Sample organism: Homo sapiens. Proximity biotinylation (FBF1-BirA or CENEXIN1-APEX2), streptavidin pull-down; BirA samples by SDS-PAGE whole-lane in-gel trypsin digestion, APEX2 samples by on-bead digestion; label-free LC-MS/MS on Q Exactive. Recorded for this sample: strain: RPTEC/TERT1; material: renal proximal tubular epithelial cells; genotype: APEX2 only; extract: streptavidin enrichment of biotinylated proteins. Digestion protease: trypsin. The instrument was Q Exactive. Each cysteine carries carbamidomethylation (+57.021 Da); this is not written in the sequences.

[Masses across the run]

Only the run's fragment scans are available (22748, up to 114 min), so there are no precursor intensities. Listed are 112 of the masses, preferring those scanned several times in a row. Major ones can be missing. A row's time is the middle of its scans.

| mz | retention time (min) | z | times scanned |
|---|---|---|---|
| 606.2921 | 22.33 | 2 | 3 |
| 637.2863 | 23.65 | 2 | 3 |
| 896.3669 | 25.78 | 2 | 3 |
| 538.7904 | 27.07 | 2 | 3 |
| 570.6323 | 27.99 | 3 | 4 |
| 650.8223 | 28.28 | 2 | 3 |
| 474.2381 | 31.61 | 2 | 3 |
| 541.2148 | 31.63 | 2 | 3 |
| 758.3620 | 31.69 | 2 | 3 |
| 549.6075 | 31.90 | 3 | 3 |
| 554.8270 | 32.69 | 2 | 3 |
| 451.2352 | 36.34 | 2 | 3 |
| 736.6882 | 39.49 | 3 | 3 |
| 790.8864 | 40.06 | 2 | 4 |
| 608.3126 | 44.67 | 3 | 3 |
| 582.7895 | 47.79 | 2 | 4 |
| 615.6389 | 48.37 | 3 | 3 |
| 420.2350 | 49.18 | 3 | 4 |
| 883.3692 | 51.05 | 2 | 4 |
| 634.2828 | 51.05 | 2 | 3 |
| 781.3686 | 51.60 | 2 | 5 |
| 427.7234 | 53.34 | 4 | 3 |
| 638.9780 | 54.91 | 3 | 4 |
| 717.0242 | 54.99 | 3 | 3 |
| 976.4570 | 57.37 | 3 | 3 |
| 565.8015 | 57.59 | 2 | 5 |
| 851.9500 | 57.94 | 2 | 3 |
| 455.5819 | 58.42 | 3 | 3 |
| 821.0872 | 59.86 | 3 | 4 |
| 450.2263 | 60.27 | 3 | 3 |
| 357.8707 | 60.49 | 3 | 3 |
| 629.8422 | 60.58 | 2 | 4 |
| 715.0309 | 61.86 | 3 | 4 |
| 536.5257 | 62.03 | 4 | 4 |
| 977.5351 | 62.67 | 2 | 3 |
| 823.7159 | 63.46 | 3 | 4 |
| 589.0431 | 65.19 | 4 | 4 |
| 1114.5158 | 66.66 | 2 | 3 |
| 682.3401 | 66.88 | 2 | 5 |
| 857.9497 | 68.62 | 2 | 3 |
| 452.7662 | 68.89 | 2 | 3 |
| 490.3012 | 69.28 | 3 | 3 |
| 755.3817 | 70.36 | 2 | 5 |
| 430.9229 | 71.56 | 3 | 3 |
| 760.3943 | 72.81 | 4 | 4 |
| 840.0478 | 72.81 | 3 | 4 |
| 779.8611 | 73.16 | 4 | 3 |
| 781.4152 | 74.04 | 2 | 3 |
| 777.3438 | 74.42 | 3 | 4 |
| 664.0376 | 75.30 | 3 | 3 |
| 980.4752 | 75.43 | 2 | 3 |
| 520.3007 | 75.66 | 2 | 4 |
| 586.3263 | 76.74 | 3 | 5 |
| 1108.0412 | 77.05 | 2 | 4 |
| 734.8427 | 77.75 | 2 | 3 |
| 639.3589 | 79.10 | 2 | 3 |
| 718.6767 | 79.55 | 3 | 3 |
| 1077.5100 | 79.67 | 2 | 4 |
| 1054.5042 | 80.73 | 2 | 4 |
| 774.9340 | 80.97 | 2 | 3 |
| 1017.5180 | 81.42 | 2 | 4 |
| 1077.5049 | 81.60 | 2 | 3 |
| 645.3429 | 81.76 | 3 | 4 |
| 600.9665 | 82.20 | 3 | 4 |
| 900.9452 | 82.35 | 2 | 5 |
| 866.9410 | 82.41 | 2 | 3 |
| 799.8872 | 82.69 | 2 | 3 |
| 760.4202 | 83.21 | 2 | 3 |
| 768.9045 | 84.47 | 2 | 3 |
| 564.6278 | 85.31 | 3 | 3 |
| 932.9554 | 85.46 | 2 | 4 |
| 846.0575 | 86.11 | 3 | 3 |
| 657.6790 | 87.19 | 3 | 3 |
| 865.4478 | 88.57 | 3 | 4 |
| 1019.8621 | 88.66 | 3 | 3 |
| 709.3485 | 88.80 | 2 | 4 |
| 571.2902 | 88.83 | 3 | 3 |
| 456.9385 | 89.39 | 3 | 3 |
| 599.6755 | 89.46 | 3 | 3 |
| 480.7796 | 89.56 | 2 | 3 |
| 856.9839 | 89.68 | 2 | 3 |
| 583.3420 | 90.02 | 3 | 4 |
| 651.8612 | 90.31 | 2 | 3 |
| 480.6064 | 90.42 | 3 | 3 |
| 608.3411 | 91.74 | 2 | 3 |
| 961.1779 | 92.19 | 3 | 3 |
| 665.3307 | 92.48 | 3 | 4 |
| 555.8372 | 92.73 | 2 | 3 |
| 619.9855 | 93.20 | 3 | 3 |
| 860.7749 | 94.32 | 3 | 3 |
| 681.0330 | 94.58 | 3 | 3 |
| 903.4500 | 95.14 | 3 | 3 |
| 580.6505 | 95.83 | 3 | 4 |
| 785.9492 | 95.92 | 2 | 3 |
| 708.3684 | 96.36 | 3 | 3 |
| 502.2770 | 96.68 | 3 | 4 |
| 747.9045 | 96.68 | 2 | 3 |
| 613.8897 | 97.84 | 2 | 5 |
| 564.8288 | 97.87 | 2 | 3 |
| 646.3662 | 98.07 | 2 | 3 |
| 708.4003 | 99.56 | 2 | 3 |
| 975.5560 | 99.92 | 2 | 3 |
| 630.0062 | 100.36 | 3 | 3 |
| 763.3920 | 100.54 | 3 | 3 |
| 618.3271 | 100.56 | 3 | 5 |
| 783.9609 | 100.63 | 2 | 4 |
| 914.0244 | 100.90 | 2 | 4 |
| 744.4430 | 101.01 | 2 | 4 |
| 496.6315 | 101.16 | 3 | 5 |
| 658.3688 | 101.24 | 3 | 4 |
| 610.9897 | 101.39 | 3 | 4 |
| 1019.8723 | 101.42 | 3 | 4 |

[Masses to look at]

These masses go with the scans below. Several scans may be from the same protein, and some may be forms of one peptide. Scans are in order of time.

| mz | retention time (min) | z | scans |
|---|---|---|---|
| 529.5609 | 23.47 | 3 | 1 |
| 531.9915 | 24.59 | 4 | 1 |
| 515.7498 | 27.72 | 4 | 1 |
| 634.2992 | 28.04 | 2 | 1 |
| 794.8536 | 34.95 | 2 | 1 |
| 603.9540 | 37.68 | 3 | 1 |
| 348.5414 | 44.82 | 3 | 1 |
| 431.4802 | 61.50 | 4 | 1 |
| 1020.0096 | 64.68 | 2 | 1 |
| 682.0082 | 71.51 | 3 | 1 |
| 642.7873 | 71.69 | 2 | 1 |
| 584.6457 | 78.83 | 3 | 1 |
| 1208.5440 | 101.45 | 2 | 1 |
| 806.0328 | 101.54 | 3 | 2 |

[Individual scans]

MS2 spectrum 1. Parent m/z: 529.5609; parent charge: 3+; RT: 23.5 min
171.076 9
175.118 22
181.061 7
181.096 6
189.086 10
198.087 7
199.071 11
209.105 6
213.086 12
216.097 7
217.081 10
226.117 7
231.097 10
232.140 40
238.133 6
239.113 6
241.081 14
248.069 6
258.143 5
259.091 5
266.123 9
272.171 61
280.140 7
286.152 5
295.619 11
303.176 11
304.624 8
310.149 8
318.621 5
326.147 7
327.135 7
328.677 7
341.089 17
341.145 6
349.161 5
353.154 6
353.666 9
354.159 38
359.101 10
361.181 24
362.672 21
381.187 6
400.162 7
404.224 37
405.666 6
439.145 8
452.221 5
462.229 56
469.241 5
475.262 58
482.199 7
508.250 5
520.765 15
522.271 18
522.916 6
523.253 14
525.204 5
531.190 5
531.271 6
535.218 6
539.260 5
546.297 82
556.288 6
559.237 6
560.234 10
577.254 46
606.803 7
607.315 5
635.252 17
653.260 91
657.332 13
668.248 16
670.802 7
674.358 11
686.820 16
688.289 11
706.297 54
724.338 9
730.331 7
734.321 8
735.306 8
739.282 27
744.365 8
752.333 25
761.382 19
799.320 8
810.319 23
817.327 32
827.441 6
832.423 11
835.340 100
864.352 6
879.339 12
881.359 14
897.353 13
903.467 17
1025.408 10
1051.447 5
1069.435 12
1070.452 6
Assigned peaks:
175.118	y(1)
181.096	y(3)^2
232.140	y(2)
238.133	a(3)
266.123	b(3)
318.621	b(7)-17^2
327.135	b(7)^2
353.154	b(4)
361.181	y(3)
462.229	y(4)
482.199	b(5)
559.237	y(5)-18
560.234	y(5)-17
577.254	y(5)
635.252	b(7)-18
653.260	b(7)
688.289	y(6)-18
706.297	y(6)
724.338	a(8)
734.321	b(8)-18
735.306	b(8)-17
752.333	b(8)
817.327	y(7)-18
835.340	y(7)
864.352	b(9)-17
881.359	b(9)
Proposed peptide: AGHSENGVEEDTEGR, 0.99
From: Opioid growth factor receptor (OGFR, Q9NZT2)

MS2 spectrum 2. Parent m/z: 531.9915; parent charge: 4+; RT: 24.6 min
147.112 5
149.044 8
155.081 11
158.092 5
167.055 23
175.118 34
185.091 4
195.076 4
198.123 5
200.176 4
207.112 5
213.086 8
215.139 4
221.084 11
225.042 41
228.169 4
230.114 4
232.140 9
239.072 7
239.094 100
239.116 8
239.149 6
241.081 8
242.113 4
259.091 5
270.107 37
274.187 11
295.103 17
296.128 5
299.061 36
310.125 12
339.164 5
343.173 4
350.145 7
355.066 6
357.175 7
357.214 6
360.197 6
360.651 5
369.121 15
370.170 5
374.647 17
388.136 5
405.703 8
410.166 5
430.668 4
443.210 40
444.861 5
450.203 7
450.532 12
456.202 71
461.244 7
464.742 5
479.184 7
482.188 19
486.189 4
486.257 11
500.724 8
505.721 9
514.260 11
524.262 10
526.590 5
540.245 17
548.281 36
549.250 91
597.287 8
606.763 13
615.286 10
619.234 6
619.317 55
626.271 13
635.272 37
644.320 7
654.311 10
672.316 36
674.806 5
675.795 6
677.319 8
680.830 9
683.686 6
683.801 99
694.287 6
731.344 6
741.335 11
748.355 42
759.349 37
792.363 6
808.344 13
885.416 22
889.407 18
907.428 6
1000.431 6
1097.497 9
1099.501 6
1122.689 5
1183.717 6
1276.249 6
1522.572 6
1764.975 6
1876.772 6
Assigned peaks:
155.081	internal PG
158.092	y(1)-17
175.118	y(1)
185.091	internal SP
200.176	a(2)
213.086	internal DP
228.169	b(2)
230.114	internal TQ
232.140	y(2)
241.081	internal EE-18
242.113	internal GSP
259.091	internal EE
270.107	internal PGD
343.173	y(3)-17
350.145	internal PDH
357.214	b(3)
360.197	y(3)
388.136	internal EEE
443.210	y(8)^2
456.202	y(13)^3
461.244	y(4)
479.184	internal PDHE
482.188	internal PGDPD
486.257	b(4)
500.724	y(9)^2
505.721	b(10)-18^2
540.245	y(10)-18^2
548.281	y(5)
549.250	y(10)^2
597.287	b(5)-18
606.763	y(11)^2
619.317	y(6)
626.271	y(12)-18^2
635.272	y(12)^2
644.320	a(6)
654.311	b(6)-18
672.316	b(6)
683.801	y(13)^2
741.335	b(7)-18
748.355	y(7)
759.349	b(7)
885.416	y(8)
1000.431	y(9)
1097.497	y(10)
1876.772	b(18)-17
Proposed peptide: KVEEEGSPGDPDHEASTQGR, 0.99
From: Opioid growth factor receptor (OGFR, Q9NZT2)

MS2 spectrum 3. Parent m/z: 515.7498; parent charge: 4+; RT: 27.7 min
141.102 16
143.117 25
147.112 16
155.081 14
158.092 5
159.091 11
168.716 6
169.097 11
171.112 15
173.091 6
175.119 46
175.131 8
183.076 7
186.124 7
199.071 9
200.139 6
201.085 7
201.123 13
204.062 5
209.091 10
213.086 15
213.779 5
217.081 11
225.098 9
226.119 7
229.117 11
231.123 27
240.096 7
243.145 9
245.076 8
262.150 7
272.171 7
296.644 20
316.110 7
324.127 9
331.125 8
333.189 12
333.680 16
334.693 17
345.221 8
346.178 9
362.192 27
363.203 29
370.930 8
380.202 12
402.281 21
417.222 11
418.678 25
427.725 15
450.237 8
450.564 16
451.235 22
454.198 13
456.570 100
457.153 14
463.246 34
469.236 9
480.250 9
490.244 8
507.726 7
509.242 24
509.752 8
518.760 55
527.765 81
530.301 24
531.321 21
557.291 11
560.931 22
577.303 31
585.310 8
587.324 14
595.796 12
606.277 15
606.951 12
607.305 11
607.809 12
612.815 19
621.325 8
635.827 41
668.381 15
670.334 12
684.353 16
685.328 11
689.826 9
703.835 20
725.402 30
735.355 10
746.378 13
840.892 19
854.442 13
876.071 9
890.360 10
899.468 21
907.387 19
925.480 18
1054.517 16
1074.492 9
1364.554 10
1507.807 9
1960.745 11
Assigned peaks:
143.117	internal AV-28
158.092	y(1)-17
171.112	internal AV
173.091	internal EA-28
175.119	y(1)
183.076	internal EA-18
201.085	internal EA
201.123	internal VE-28
213.086	internal PD
217.081	internal DE-28
226.119	b(2)-17
229.117	internal VE
243.145	b(2)
245.076	internal DE
296.644	b(5)^2
316.110	internal EDA
324.127	internal EGH
334.693	y(5)^2
362.192	b(3)-18
363.203	y(6)^2
380.202	b(3)
402.281	y(3)
418.678	b(7)^2
427.725	y(7)^2
454.198	b(8)^2
457.153	internal PDED
463.246	y(8)^2
518.760	y(9)-18^2
527.765	y(9)^2
531.321	y(4)
560.931	y(15)^3
577.303	y(10)^2
612.815	y(11)^2
668.381	y(5)
670.334	y(12)^2
725.402	y(6)
840.892	y(15)^2
854.442	y(7)
890.360	b(8)-17
907.387	b(8)
925.480	y(8)
1054.517	y(9)
Proposed peptide: NKHPDEDAVEAEGHEVKR, 0.99
From: Serine/threonine-protein phosphatase 4 regulatory subunit 2 (PPP4R2, Q9NY27)

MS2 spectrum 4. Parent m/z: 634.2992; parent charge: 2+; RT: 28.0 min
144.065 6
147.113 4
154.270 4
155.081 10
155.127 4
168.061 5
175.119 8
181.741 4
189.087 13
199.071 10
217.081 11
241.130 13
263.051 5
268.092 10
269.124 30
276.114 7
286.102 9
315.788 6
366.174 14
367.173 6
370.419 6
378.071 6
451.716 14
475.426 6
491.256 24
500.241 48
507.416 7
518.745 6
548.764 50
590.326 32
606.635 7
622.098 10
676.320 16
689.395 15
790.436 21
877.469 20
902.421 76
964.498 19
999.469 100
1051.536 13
Assigned peaks:
155.081	internal GP
175.119	y(1)
241.130	a(4)
269.124	b(4)
366.174	b(5)
451.716	y(8)^2
500.241	y(9)^2
548.764	y(10)^2
676.320	y(6)
902.421	y(8)
999.469	y(9)
Proposed peptide: GGGPPPEAETAER, 0.90
From: Interferon regulatory factor 7 (IRF7, Q92985)

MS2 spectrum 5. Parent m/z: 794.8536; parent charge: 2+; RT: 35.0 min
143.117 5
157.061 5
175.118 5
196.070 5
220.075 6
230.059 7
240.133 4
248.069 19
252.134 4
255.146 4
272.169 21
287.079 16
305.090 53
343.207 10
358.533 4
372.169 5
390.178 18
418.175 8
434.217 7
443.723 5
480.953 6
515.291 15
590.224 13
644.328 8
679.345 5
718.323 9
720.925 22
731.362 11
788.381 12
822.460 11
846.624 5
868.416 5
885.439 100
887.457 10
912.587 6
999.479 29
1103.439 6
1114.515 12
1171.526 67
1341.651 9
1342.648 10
Assigned peaks:
175.118	y(1)
220.075	a(2)
230.059	b(2)-18
240.133	internal AAP
248.069	b(2)
255.146	y(2)-17
272.169	y(2)
287.079	b(3)-18
305.090	b(3)
343.207	y(3)
390.178	a(4)
418.175	b(4)
434.217	y(9)-18^2
515.291	y(5)
590.224	b(6)
644.328	y(6)
731.362	y(7)
788.381	y(8)
868.416	y(9)-17
885.439	y(9)
999.479	y(10)
1114.515	y(11)
1171.526	y(12)
1341.651	y(14)
1342.648	y(14) 13C
Proposed peptide: CSGIGDNPGSETAAPR, 0.99
From: Lipopolysaccharide-responsive and beige-like anchor protein (LRBA, P50851)

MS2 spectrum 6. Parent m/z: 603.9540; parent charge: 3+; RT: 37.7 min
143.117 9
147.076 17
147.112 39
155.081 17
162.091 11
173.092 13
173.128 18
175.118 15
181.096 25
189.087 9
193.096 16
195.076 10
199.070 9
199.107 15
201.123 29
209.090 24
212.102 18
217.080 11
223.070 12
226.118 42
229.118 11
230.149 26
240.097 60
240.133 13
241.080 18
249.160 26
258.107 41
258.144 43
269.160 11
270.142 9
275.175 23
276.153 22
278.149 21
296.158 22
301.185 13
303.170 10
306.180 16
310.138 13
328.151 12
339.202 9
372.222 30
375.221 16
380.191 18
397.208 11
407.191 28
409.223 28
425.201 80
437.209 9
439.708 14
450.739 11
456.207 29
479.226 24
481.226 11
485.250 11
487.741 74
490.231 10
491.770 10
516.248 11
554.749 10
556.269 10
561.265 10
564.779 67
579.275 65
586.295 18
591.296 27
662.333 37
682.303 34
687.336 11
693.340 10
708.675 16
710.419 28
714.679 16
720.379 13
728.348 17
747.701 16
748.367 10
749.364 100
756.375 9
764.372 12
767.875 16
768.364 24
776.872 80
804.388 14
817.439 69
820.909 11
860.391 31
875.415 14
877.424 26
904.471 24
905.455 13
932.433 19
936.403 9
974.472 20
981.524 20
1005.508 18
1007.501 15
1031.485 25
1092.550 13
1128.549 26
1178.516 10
Assigned peaks:
147.112	y(1)
155.081	internal PG
181.096	internal PT-18
189.087	internal SE-28
199.070	internal SE-18
199.107	internal PT
201.123	internal EV-28
217.080	internal SE
226.118	internal QP
229.118	internal EV
240.097	b(2)-18
241.080	b(2)-17
258.107	b(2)
258.144	y(2)-18
276.153	y(2)
278.149	internal PPT-18
296.158	internal PPT
310.138	internal PTE-18
328.151	internal PTE
375.221	y(3)
380.191	internal PGPQ
425.201	internal PPTE
479.226	y(9)-17^2
487.741	y(9)^2
516.248	y(10)^2
556.269	y(11)-17^2
564.779	y(11)^2
579.275	internal PPTEPG
591.296	y(5)
662.333	y(6)
682.303	b(6)
728.348	y(14)^2
749.364	y(7)
767.875	y(15)-18^2
768.364	y(15)-17^2
776.872	y(15)^2
860.391	y(8)-17
877.424	y(8)
974.472	y(9)
1031.485	y(10)
1128.549	y(11)
Proposed peptide: EQPPTEPGPQSASEVEK, 0.99
From: Opioid growth factor receptor (OGFR, Q9NZT2)

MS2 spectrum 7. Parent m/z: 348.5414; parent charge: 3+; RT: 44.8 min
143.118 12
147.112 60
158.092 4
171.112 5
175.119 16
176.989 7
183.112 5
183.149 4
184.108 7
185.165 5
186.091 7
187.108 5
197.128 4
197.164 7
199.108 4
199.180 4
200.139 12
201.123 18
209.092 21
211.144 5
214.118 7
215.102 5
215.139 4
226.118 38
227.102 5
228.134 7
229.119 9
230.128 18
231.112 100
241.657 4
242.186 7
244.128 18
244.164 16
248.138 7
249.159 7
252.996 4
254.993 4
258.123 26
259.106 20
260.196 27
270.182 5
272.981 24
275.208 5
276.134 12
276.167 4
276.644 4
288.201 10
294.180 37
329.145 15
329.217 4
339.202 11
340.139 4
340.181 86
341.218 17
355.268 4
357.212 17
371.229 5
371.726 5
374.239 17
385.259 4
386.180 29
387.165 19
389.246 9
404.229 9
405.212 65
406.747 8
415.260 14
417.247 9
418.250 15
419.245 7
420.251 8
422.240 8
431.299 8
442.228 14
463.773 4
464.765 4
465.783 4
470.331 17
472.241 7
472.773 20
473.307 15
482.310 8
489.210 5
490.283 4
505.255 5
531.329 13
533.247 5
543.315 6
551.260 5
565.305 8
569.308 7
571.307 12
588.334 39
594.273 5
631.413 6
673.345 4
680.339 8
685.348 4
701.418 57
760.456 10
Assigned peaks:
147.112	y(1)
187.108	a(2)
215.102	b(2)
242.186	y(2)-18
260.196	y(2)
329.145	internal DVN
357.212	y(3)-17
374.239	y(3)
406.747	y(7)-17^2
415.260	y(7)^2
442.228	internal LDVN
463.773	y(8)-18^2
472.241	internal DKLD
472.773	y(8)^2
473.307	y(4)
543.315	a(5)
571.307	b(5)
588.334	y(5)
701.418	y(6)
Proposed peptide: VDKLDVNIK, 0.99
From: Synaptosomal-associated protein 29 (SNAP29, O95721)

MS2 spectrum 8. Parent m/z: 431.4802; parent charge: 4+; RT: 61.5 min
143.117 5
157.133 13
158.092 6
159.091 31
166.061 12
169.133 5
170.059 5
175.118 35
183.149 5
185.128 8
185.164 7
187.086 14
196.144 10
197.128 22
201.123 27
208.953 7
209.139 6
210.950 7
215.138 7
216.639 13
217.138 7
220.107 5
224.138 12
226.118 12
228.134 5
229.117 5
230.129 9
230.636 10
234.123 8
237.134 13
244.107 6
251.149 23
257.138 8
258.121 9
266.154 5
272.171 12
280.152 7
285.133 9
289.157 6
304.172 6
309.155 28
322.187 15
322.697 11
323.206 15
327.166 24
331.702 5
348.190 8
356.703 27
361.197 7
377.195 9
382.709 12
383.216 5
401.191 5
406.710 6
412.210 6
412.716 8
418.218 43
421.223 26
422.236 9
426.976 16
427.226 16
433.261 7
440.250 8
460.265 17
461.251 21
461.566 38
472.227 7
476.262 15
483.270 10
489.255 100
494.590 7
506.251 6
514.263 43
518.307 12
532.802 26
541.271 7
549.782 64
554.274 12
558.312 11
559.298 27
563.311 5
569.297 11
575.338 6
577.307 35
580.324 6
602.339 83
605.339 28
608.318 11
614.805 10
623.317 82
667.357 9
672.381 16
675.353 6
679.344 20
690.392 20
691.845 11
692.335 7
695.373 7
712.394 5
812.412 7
Assigned peaks:
158.092	y(1)-17
159.091	imm W
175.118	y(1)
224.138	b(2)-18
230.636	b(4)-18^2
272.171	y(2)
304.172	b(5)-18^2
323.206	b(3)-18
348.190	y(5)-17^2
356.703	y(5)^2
421.223	y(6)^2
426.976	precursor-18^4
427.226	precursor-17^4
460.265	b(4)-18
461.251	b(4)-17
461.566	y(10)^3
494.590	y(11)^3
506.251	b(8)^2
514.263	y(7)^2
541.271	y(8)-17^2
549.782	y(8)^2
558.312	y(4)-17
575.338	y(4)
608.318	b(5)-17
614.805	y(9)-17^2
623.317	y(9)^2
691.845	y(10)^2
695.373	y(5)-17
712.394	y(5)
Proposed peptide: QLVHFAWEHFRPR, 0.99
From: Opioid growth factor receptor (OGFR, Q9NZT2)

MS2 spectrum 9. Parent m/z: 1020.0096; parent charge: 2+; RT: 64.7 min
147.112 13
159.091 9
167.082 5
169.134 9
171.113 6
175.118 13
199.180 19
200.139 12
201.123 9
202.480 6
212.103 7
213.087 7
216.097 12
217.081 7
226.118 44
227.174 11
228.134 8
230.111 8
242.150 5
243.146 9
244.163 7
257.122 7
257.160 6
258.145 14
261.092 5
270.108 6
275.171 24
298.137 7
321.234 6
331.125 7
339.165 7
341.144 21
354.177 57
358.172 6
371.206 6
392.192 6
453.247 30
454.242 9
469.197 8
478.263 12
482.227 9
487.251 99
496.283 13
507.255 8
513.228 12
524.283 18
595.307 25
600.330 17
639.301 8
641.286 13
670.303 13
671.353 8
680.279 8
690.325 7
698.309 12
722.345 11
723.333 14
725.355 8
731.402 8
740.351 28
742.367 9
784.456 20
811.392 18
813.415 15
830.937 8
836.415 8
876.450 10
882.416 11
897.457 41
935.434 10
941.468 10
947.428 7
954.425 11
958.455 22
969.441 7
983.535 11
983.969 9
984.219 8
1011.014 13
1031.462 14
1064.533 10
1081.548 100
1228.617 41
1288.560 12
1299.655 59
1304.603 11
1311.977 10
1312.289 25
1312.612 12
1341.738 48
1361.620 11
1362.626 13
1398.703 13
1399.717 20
Assigned peaks:
147.112	y(1)
257.160	y(2)-18
258.145	y(2)-17
270.108	b(3)-18
275.171	y(2)
298.137	internal PAE
341.144	internal DPQ
354.177	internal PQQ
453.247	internal PQQV
482.227	internal PSPAE
487.251	y(4)
513.228	b(5)
524.283	internal PQQVA
595.307	internal PSPAEL
600.330	y(5)
641.286	b(6)
671.353	internal PQQVAF
722.345	b(7)-18
723.333	b(7)-17
740.351	b(7)
811.392	b(8)
876.450	y(16)^2
897.457	y(8)
958.455	b(9)
1064.533	y(10)-17
1081.548	y(10)
1228.617	y(11)
1299.655	y(12)
Proposed peptide: ATDPQQVAFPSPAELPDQK, 0.99
From: Interferon regulatory factor 7 (IRF7, Q92985)

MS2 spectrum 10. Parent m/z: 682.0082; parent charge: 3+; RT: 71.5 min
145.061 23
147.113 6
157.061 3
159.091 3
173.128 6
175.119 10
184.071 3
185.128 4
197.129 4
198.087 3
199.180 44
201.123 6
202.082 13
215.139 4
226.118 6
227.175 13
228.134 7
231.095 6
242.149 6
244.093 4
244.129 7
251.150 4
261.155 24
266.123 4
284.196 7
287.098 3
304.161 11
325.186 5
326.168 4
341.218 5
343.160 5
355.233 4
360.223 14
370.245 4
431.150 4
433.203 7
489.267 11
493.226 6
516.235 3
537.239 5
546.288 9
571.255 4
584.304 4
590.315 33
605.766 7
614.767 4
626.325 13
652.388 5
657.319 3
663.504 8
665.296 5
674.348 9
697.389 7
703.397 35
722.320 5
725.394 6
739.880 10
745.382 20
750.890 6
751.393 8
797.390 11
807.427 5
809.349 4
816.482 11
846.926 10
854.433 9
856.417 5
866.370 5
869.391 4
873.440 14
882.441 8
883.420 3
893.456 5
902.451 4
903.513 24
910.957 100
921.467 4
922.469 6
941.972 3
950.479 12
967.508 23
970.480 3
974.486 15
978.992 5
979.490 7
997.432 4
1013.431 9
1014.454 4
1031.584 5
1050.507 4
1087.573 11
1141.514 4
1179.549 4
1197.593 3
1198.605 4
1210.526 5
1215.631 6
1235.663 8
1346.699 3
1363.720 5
Assigned peaks:
145.061	b(2)
147.113	y(1)
184.071	b(3)-18
202.082	b(3)
244.129	y(2)-17
261.155	y(2)
287.098	internal GGGD
343.160	internal EVN
360.223	y(3)
431.150	b(6)
489.267	y(4)
571.255	b(12)^2
590.315	y(5)
605.766	b(13)-18^2
614.767	b(13)^2
703.397	y(6)
750.890	y(13)^2
751.393	y(13)^2 13C
807.427	y(14)^2
809.349	b(9)
816.482	y(7)
866.370	b(10)
883.420	b(18)-18^2
893.456	y(16)^2
903.513	y(8)
941.972	y(18)-17^2
950.479	y(18)^2
970.480	y(19)-17^2
978.992	y(19)^2
979.490	y(19)^2 13C
1013.431	b(11)
1031.584	y(9)
1141.514	b(12)
1210.526	b(13)-18
1235.663	y(11)
1346.699	y(12)-17
1363.720	y(12)
Proposed peptide: SGGGGDIHQGFQSLLTEVNK, 0.99
From: Serpin B6 (SERPINB6, P35237)

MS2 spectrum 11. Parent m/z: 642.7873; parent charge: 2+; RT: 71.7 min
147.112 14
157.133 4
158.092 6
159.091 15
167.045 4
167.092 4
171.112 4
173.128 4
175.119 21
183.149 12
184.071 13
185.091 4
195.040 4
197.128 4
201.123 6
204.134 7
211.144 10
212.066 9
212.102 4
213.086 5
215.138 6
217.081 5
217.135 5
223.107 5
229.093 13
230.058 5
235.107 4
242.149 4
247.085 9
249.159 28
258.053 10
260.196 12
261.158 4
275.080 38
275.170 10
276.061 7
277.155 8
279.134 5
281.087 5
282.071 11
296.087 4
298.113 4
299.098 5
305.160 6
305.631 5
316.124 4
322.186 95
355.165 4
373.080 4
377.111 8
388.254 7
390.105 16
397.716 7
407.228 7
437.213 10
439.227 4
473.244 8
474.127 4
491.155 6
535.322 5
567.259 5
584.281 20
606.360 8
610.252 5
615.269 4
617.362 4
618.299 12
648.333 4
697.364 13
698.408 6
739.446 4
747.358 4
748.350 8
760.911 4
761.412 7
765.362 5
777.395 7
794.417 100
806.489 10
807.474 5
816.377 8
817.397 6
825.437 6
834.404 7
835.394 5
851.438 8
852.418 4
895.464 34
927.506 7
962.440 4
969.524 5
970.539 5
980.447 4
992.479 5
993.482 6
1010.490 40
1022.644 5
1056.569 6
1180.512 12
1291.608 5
Assigned peaks:
158.092	y(1)-17
175.119	y(1)
183.149	internal PI-28
211.144	internal PI
217.081	internal DT
247.085	a(2)
258.053	b(2)-17
261.158	internal IF
275.080	b(2)
305.160	y(2)-17
322.186	y(2)
373.080	b(3)-17
377.111	internal CDT
390.105	b(3)
397.716	y(6)^2
437.213	y(3)
439.227	y(7)-18^2
474.127	b(4)-17
491.155	b(4)
567.259	y(4)-17
584.281	y(4)
697.364	y(5)
777.395	y(6)-17
794.417	y(6)
895.464	y(7)
992.479	y(8)-18
993.482	y(8)-18 13C
1010.490	y(8)
Proposed peptide: NCDTPIFDFR, 0.99
From: Interferon regulatory factor 7 (IRF7, Q92985)

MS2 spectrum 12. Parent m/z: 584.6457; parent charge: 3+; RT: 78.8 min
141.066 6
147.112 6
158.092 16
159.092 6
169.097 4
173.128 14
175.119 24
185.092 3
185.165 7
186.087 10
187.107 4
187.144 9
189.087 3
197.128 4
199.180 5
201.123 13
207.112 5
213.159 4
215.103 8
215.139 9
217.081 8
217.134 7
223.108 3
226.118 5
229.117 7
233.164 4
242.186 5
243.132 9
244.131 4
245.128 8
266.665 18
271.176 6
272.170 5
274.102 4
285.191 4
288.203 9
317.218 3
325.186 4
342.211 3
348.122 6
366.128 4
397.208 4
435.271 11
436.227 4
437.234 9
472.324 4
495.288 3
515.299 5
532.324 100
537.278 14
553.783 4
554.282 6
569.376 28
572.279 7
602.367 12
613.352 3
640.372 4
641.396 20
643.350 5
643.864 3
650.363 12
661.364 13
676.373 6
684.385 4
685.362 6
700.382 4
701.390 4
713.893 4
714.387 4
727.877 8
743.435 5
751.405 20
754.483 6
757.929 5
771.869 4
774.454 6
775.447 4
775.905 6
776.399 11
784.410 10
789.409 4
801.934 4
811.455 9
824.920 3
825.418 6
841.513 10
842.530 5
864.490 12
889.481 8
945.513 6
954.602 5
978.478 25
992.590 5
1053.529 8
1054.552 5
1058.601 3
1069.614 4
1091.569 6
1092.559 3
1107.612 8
Assigned peaks:
158.092	y(1)-17
175.119	y(1)
242.186	b(2)
266.665	y(4)^2
271.176	y(2)-17
288.203	y(2)
366.128	internal SYD
435.271	y(3)
515.299	y(4)-17
532.324	y(4)
537.278	b(9)-18^2
613.352	b(5)
643.350	y(5)-18
661.364	y(5)
700.382	b(6)
774.454	y(6)
789.409	b(13)^2
889.481	y(7)
978.478	b(8)
1091.569	b(9)
Proposed peptide: LKLEESYDLEPFLR, 0.99
From: Serpin B8 (SERPINB8, P50452)

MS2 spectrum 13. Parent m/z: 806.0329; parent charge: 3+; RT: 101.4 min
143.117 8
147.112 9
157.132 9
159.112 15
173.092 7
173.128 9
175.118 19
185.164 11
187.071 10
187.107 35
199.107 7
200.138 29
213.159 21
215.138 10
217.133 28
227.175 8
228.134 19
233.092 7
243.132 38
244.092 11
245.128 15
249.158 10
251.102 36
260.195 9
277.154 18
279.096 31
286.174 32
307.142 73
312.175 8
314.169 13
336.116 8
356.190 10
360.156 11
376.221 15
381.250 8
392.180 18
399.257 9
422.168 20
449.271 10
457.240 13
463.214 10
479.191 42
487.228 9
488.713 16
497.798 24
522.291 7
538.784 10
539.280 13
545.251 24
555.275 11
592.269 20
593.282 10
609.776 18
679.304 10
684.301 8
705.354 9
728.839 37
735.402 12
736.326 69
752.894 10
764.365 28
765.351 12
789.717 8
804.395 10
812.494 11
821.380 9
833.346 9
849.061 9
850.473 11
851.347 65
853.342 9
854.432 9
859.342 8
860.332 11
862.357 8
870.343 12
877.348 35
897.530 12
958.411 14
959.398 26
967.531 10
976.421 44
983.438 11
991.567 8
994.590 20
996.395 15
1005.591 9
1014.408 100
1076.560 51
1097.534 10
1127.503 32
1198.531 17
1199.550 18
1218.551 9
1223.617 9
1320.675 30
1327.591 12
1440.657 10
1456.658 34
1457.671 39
Assigned peaks:
147.112	y(1)
200.138	a(2)
228.134	b(2)
307.142	y(2)
314.169	internal LEA
336.116	internal YDG
356.190	b(3)
360.156	y(7)-17^2
392.180	internal LYD
422.168	y(3)
457.240	b(4)
463.214	internal ALYD
479.191	y(4)
592.269	y(5)
679.304	y(6)
736.326	y(7)
833.346	y(8)-18
851.347	y(8)
859.342	b(7)-18
860.332	b(7)-17
877.348	b(7)
958.411	b(8)-18
959.398	b(8)-17
976.421	b(8)
996.395	y(9)-18
1014.408	y(9)
1127.503	y(10)
1198.531	y(11)
1218.551	b(10)
1327.591	y(12)
1440.657	y(13)
Proposed peptide: NLQTCMEVLEALYDGSLGDCK, 0.99
From: N-alpha-acetyltransferase 15, NatA auxiliary subunit (NAA15, Q9BXJ9)

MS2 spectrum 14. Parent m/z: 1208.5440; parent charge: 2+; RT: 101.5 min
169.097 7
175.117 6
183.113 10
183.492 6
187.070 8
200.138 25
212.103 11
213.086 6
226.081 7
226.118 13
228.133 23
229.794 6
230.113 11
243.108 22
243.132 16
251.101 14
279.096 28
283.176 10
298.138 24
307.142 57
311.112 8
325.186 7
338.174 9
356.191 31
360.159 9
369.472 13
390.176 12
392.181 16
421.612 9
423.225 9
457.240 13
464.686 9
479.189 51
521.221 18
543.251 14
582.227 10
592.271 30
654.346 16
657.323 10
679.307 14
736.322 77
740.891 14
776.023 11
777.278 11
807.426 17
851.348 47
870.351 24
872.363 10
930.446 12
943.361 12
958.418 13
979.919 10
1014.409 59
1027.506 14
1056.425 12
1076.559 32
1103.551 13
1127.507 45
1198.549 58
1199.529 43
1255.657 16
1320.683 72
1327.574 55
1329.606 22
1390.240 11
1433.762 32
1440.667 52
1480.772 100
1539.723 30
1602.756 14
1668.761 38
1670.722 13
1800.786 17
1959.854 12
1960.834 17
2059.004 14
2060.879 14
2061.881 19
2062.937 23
The same neutral mass as scan 13, at another charge and at about the same time. Shared peaks include that scan's y(6), y(7), y(8), y(9), y(10), y(11), y(12) and y(13).
Assigned peaks:
200.138	a(2)
212.103	internal QT-18
228.133	b(2)
230.113	internal QT
243.132	internal LE
251.101	internal YD-28
279.096	internal YD
307.142	y(2)
338.174	b(3)-18
356.191	b(3)
360.159	internal MEV
392.181	internal LYD
457.240	b(4)
479.189	y(4)
592.271	y(5)
679.307	y(6)
736.322	y(7)
851.348	y(8)
958.418	b(8)-18
1014.409	y(9)
1127.507	y(10)
1198.549	y(11)
1199.529	precursor-18^2
1327.574	y(12)
1440.667	y(13)
1539.723	y(14)
1668.761	y(15)
1959.854	y(17)
2060.879	y(18)
2061.881	y(18) 13C
Proposed peptide: NLQTCMEVLEALYDGSLGDCK, 0.99
From: N-alpha-acetyltransferase 15, NatA auxiliary subunit (NAA15, Q9BXJ9)

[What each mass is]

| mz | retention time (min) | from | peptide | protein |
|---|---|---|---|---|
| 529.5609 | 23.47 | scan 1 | AGHSENGVEEDTEGR | OGFR |
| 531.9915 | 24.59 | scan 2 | KVEEEGSPGDPDHEASTQGR | OGFR |
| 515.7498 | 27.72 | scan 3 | NKHPDEDAVEAEGHEVKR | PPP4R2 |
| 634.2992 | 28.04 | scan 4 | GGGPPPEAETAER | IRF7 |
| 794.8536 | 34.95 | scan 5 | CSGIGDNPGSETAAPR | LRBA |
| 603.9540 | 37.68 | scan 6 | EQPPTEPGPQSASEVEK | OGFR |
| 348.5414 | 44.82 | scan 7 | VDKLDVNIK | SNAP29 |
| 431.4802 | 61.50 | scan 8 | QLVHFAWEHFRPR | OGFR |
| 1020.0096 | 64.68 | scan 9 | ATDPQQVAFPSPAELPDQK | IRF7 |
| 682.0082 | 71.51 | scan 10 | SGGGGDIHQGFQSLLTEVNK | SERPINB6 |
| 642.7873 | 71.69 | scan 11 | NCDTPIFDFR | IRF7 |
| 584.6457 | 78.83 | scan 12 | LKLEESYDLEPFLR | SERPINB8 |
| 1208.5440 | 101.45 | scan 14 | NLQTCMEVLEALYDGSLGDCK | NAA15 |
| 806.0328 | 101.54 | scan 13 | NLQTCMEVLEALYDGSLGDCK | NAA15 |

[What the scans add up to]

- Scans 1, 2, 6 and 8: 4 peptides of Opioid growth factor receptor (OGFR, Q9NZT2). These scans cover residues 269-281, 309-328, 393-409 and 493-507 of its 677 residues.
- Scans 4, 9 and 11: 3 peptides of Interferon regulatory factor 7 (IRF7, Q92985). These scans cover residues 76-88, 323-341 and 399-408 of its 503 residues.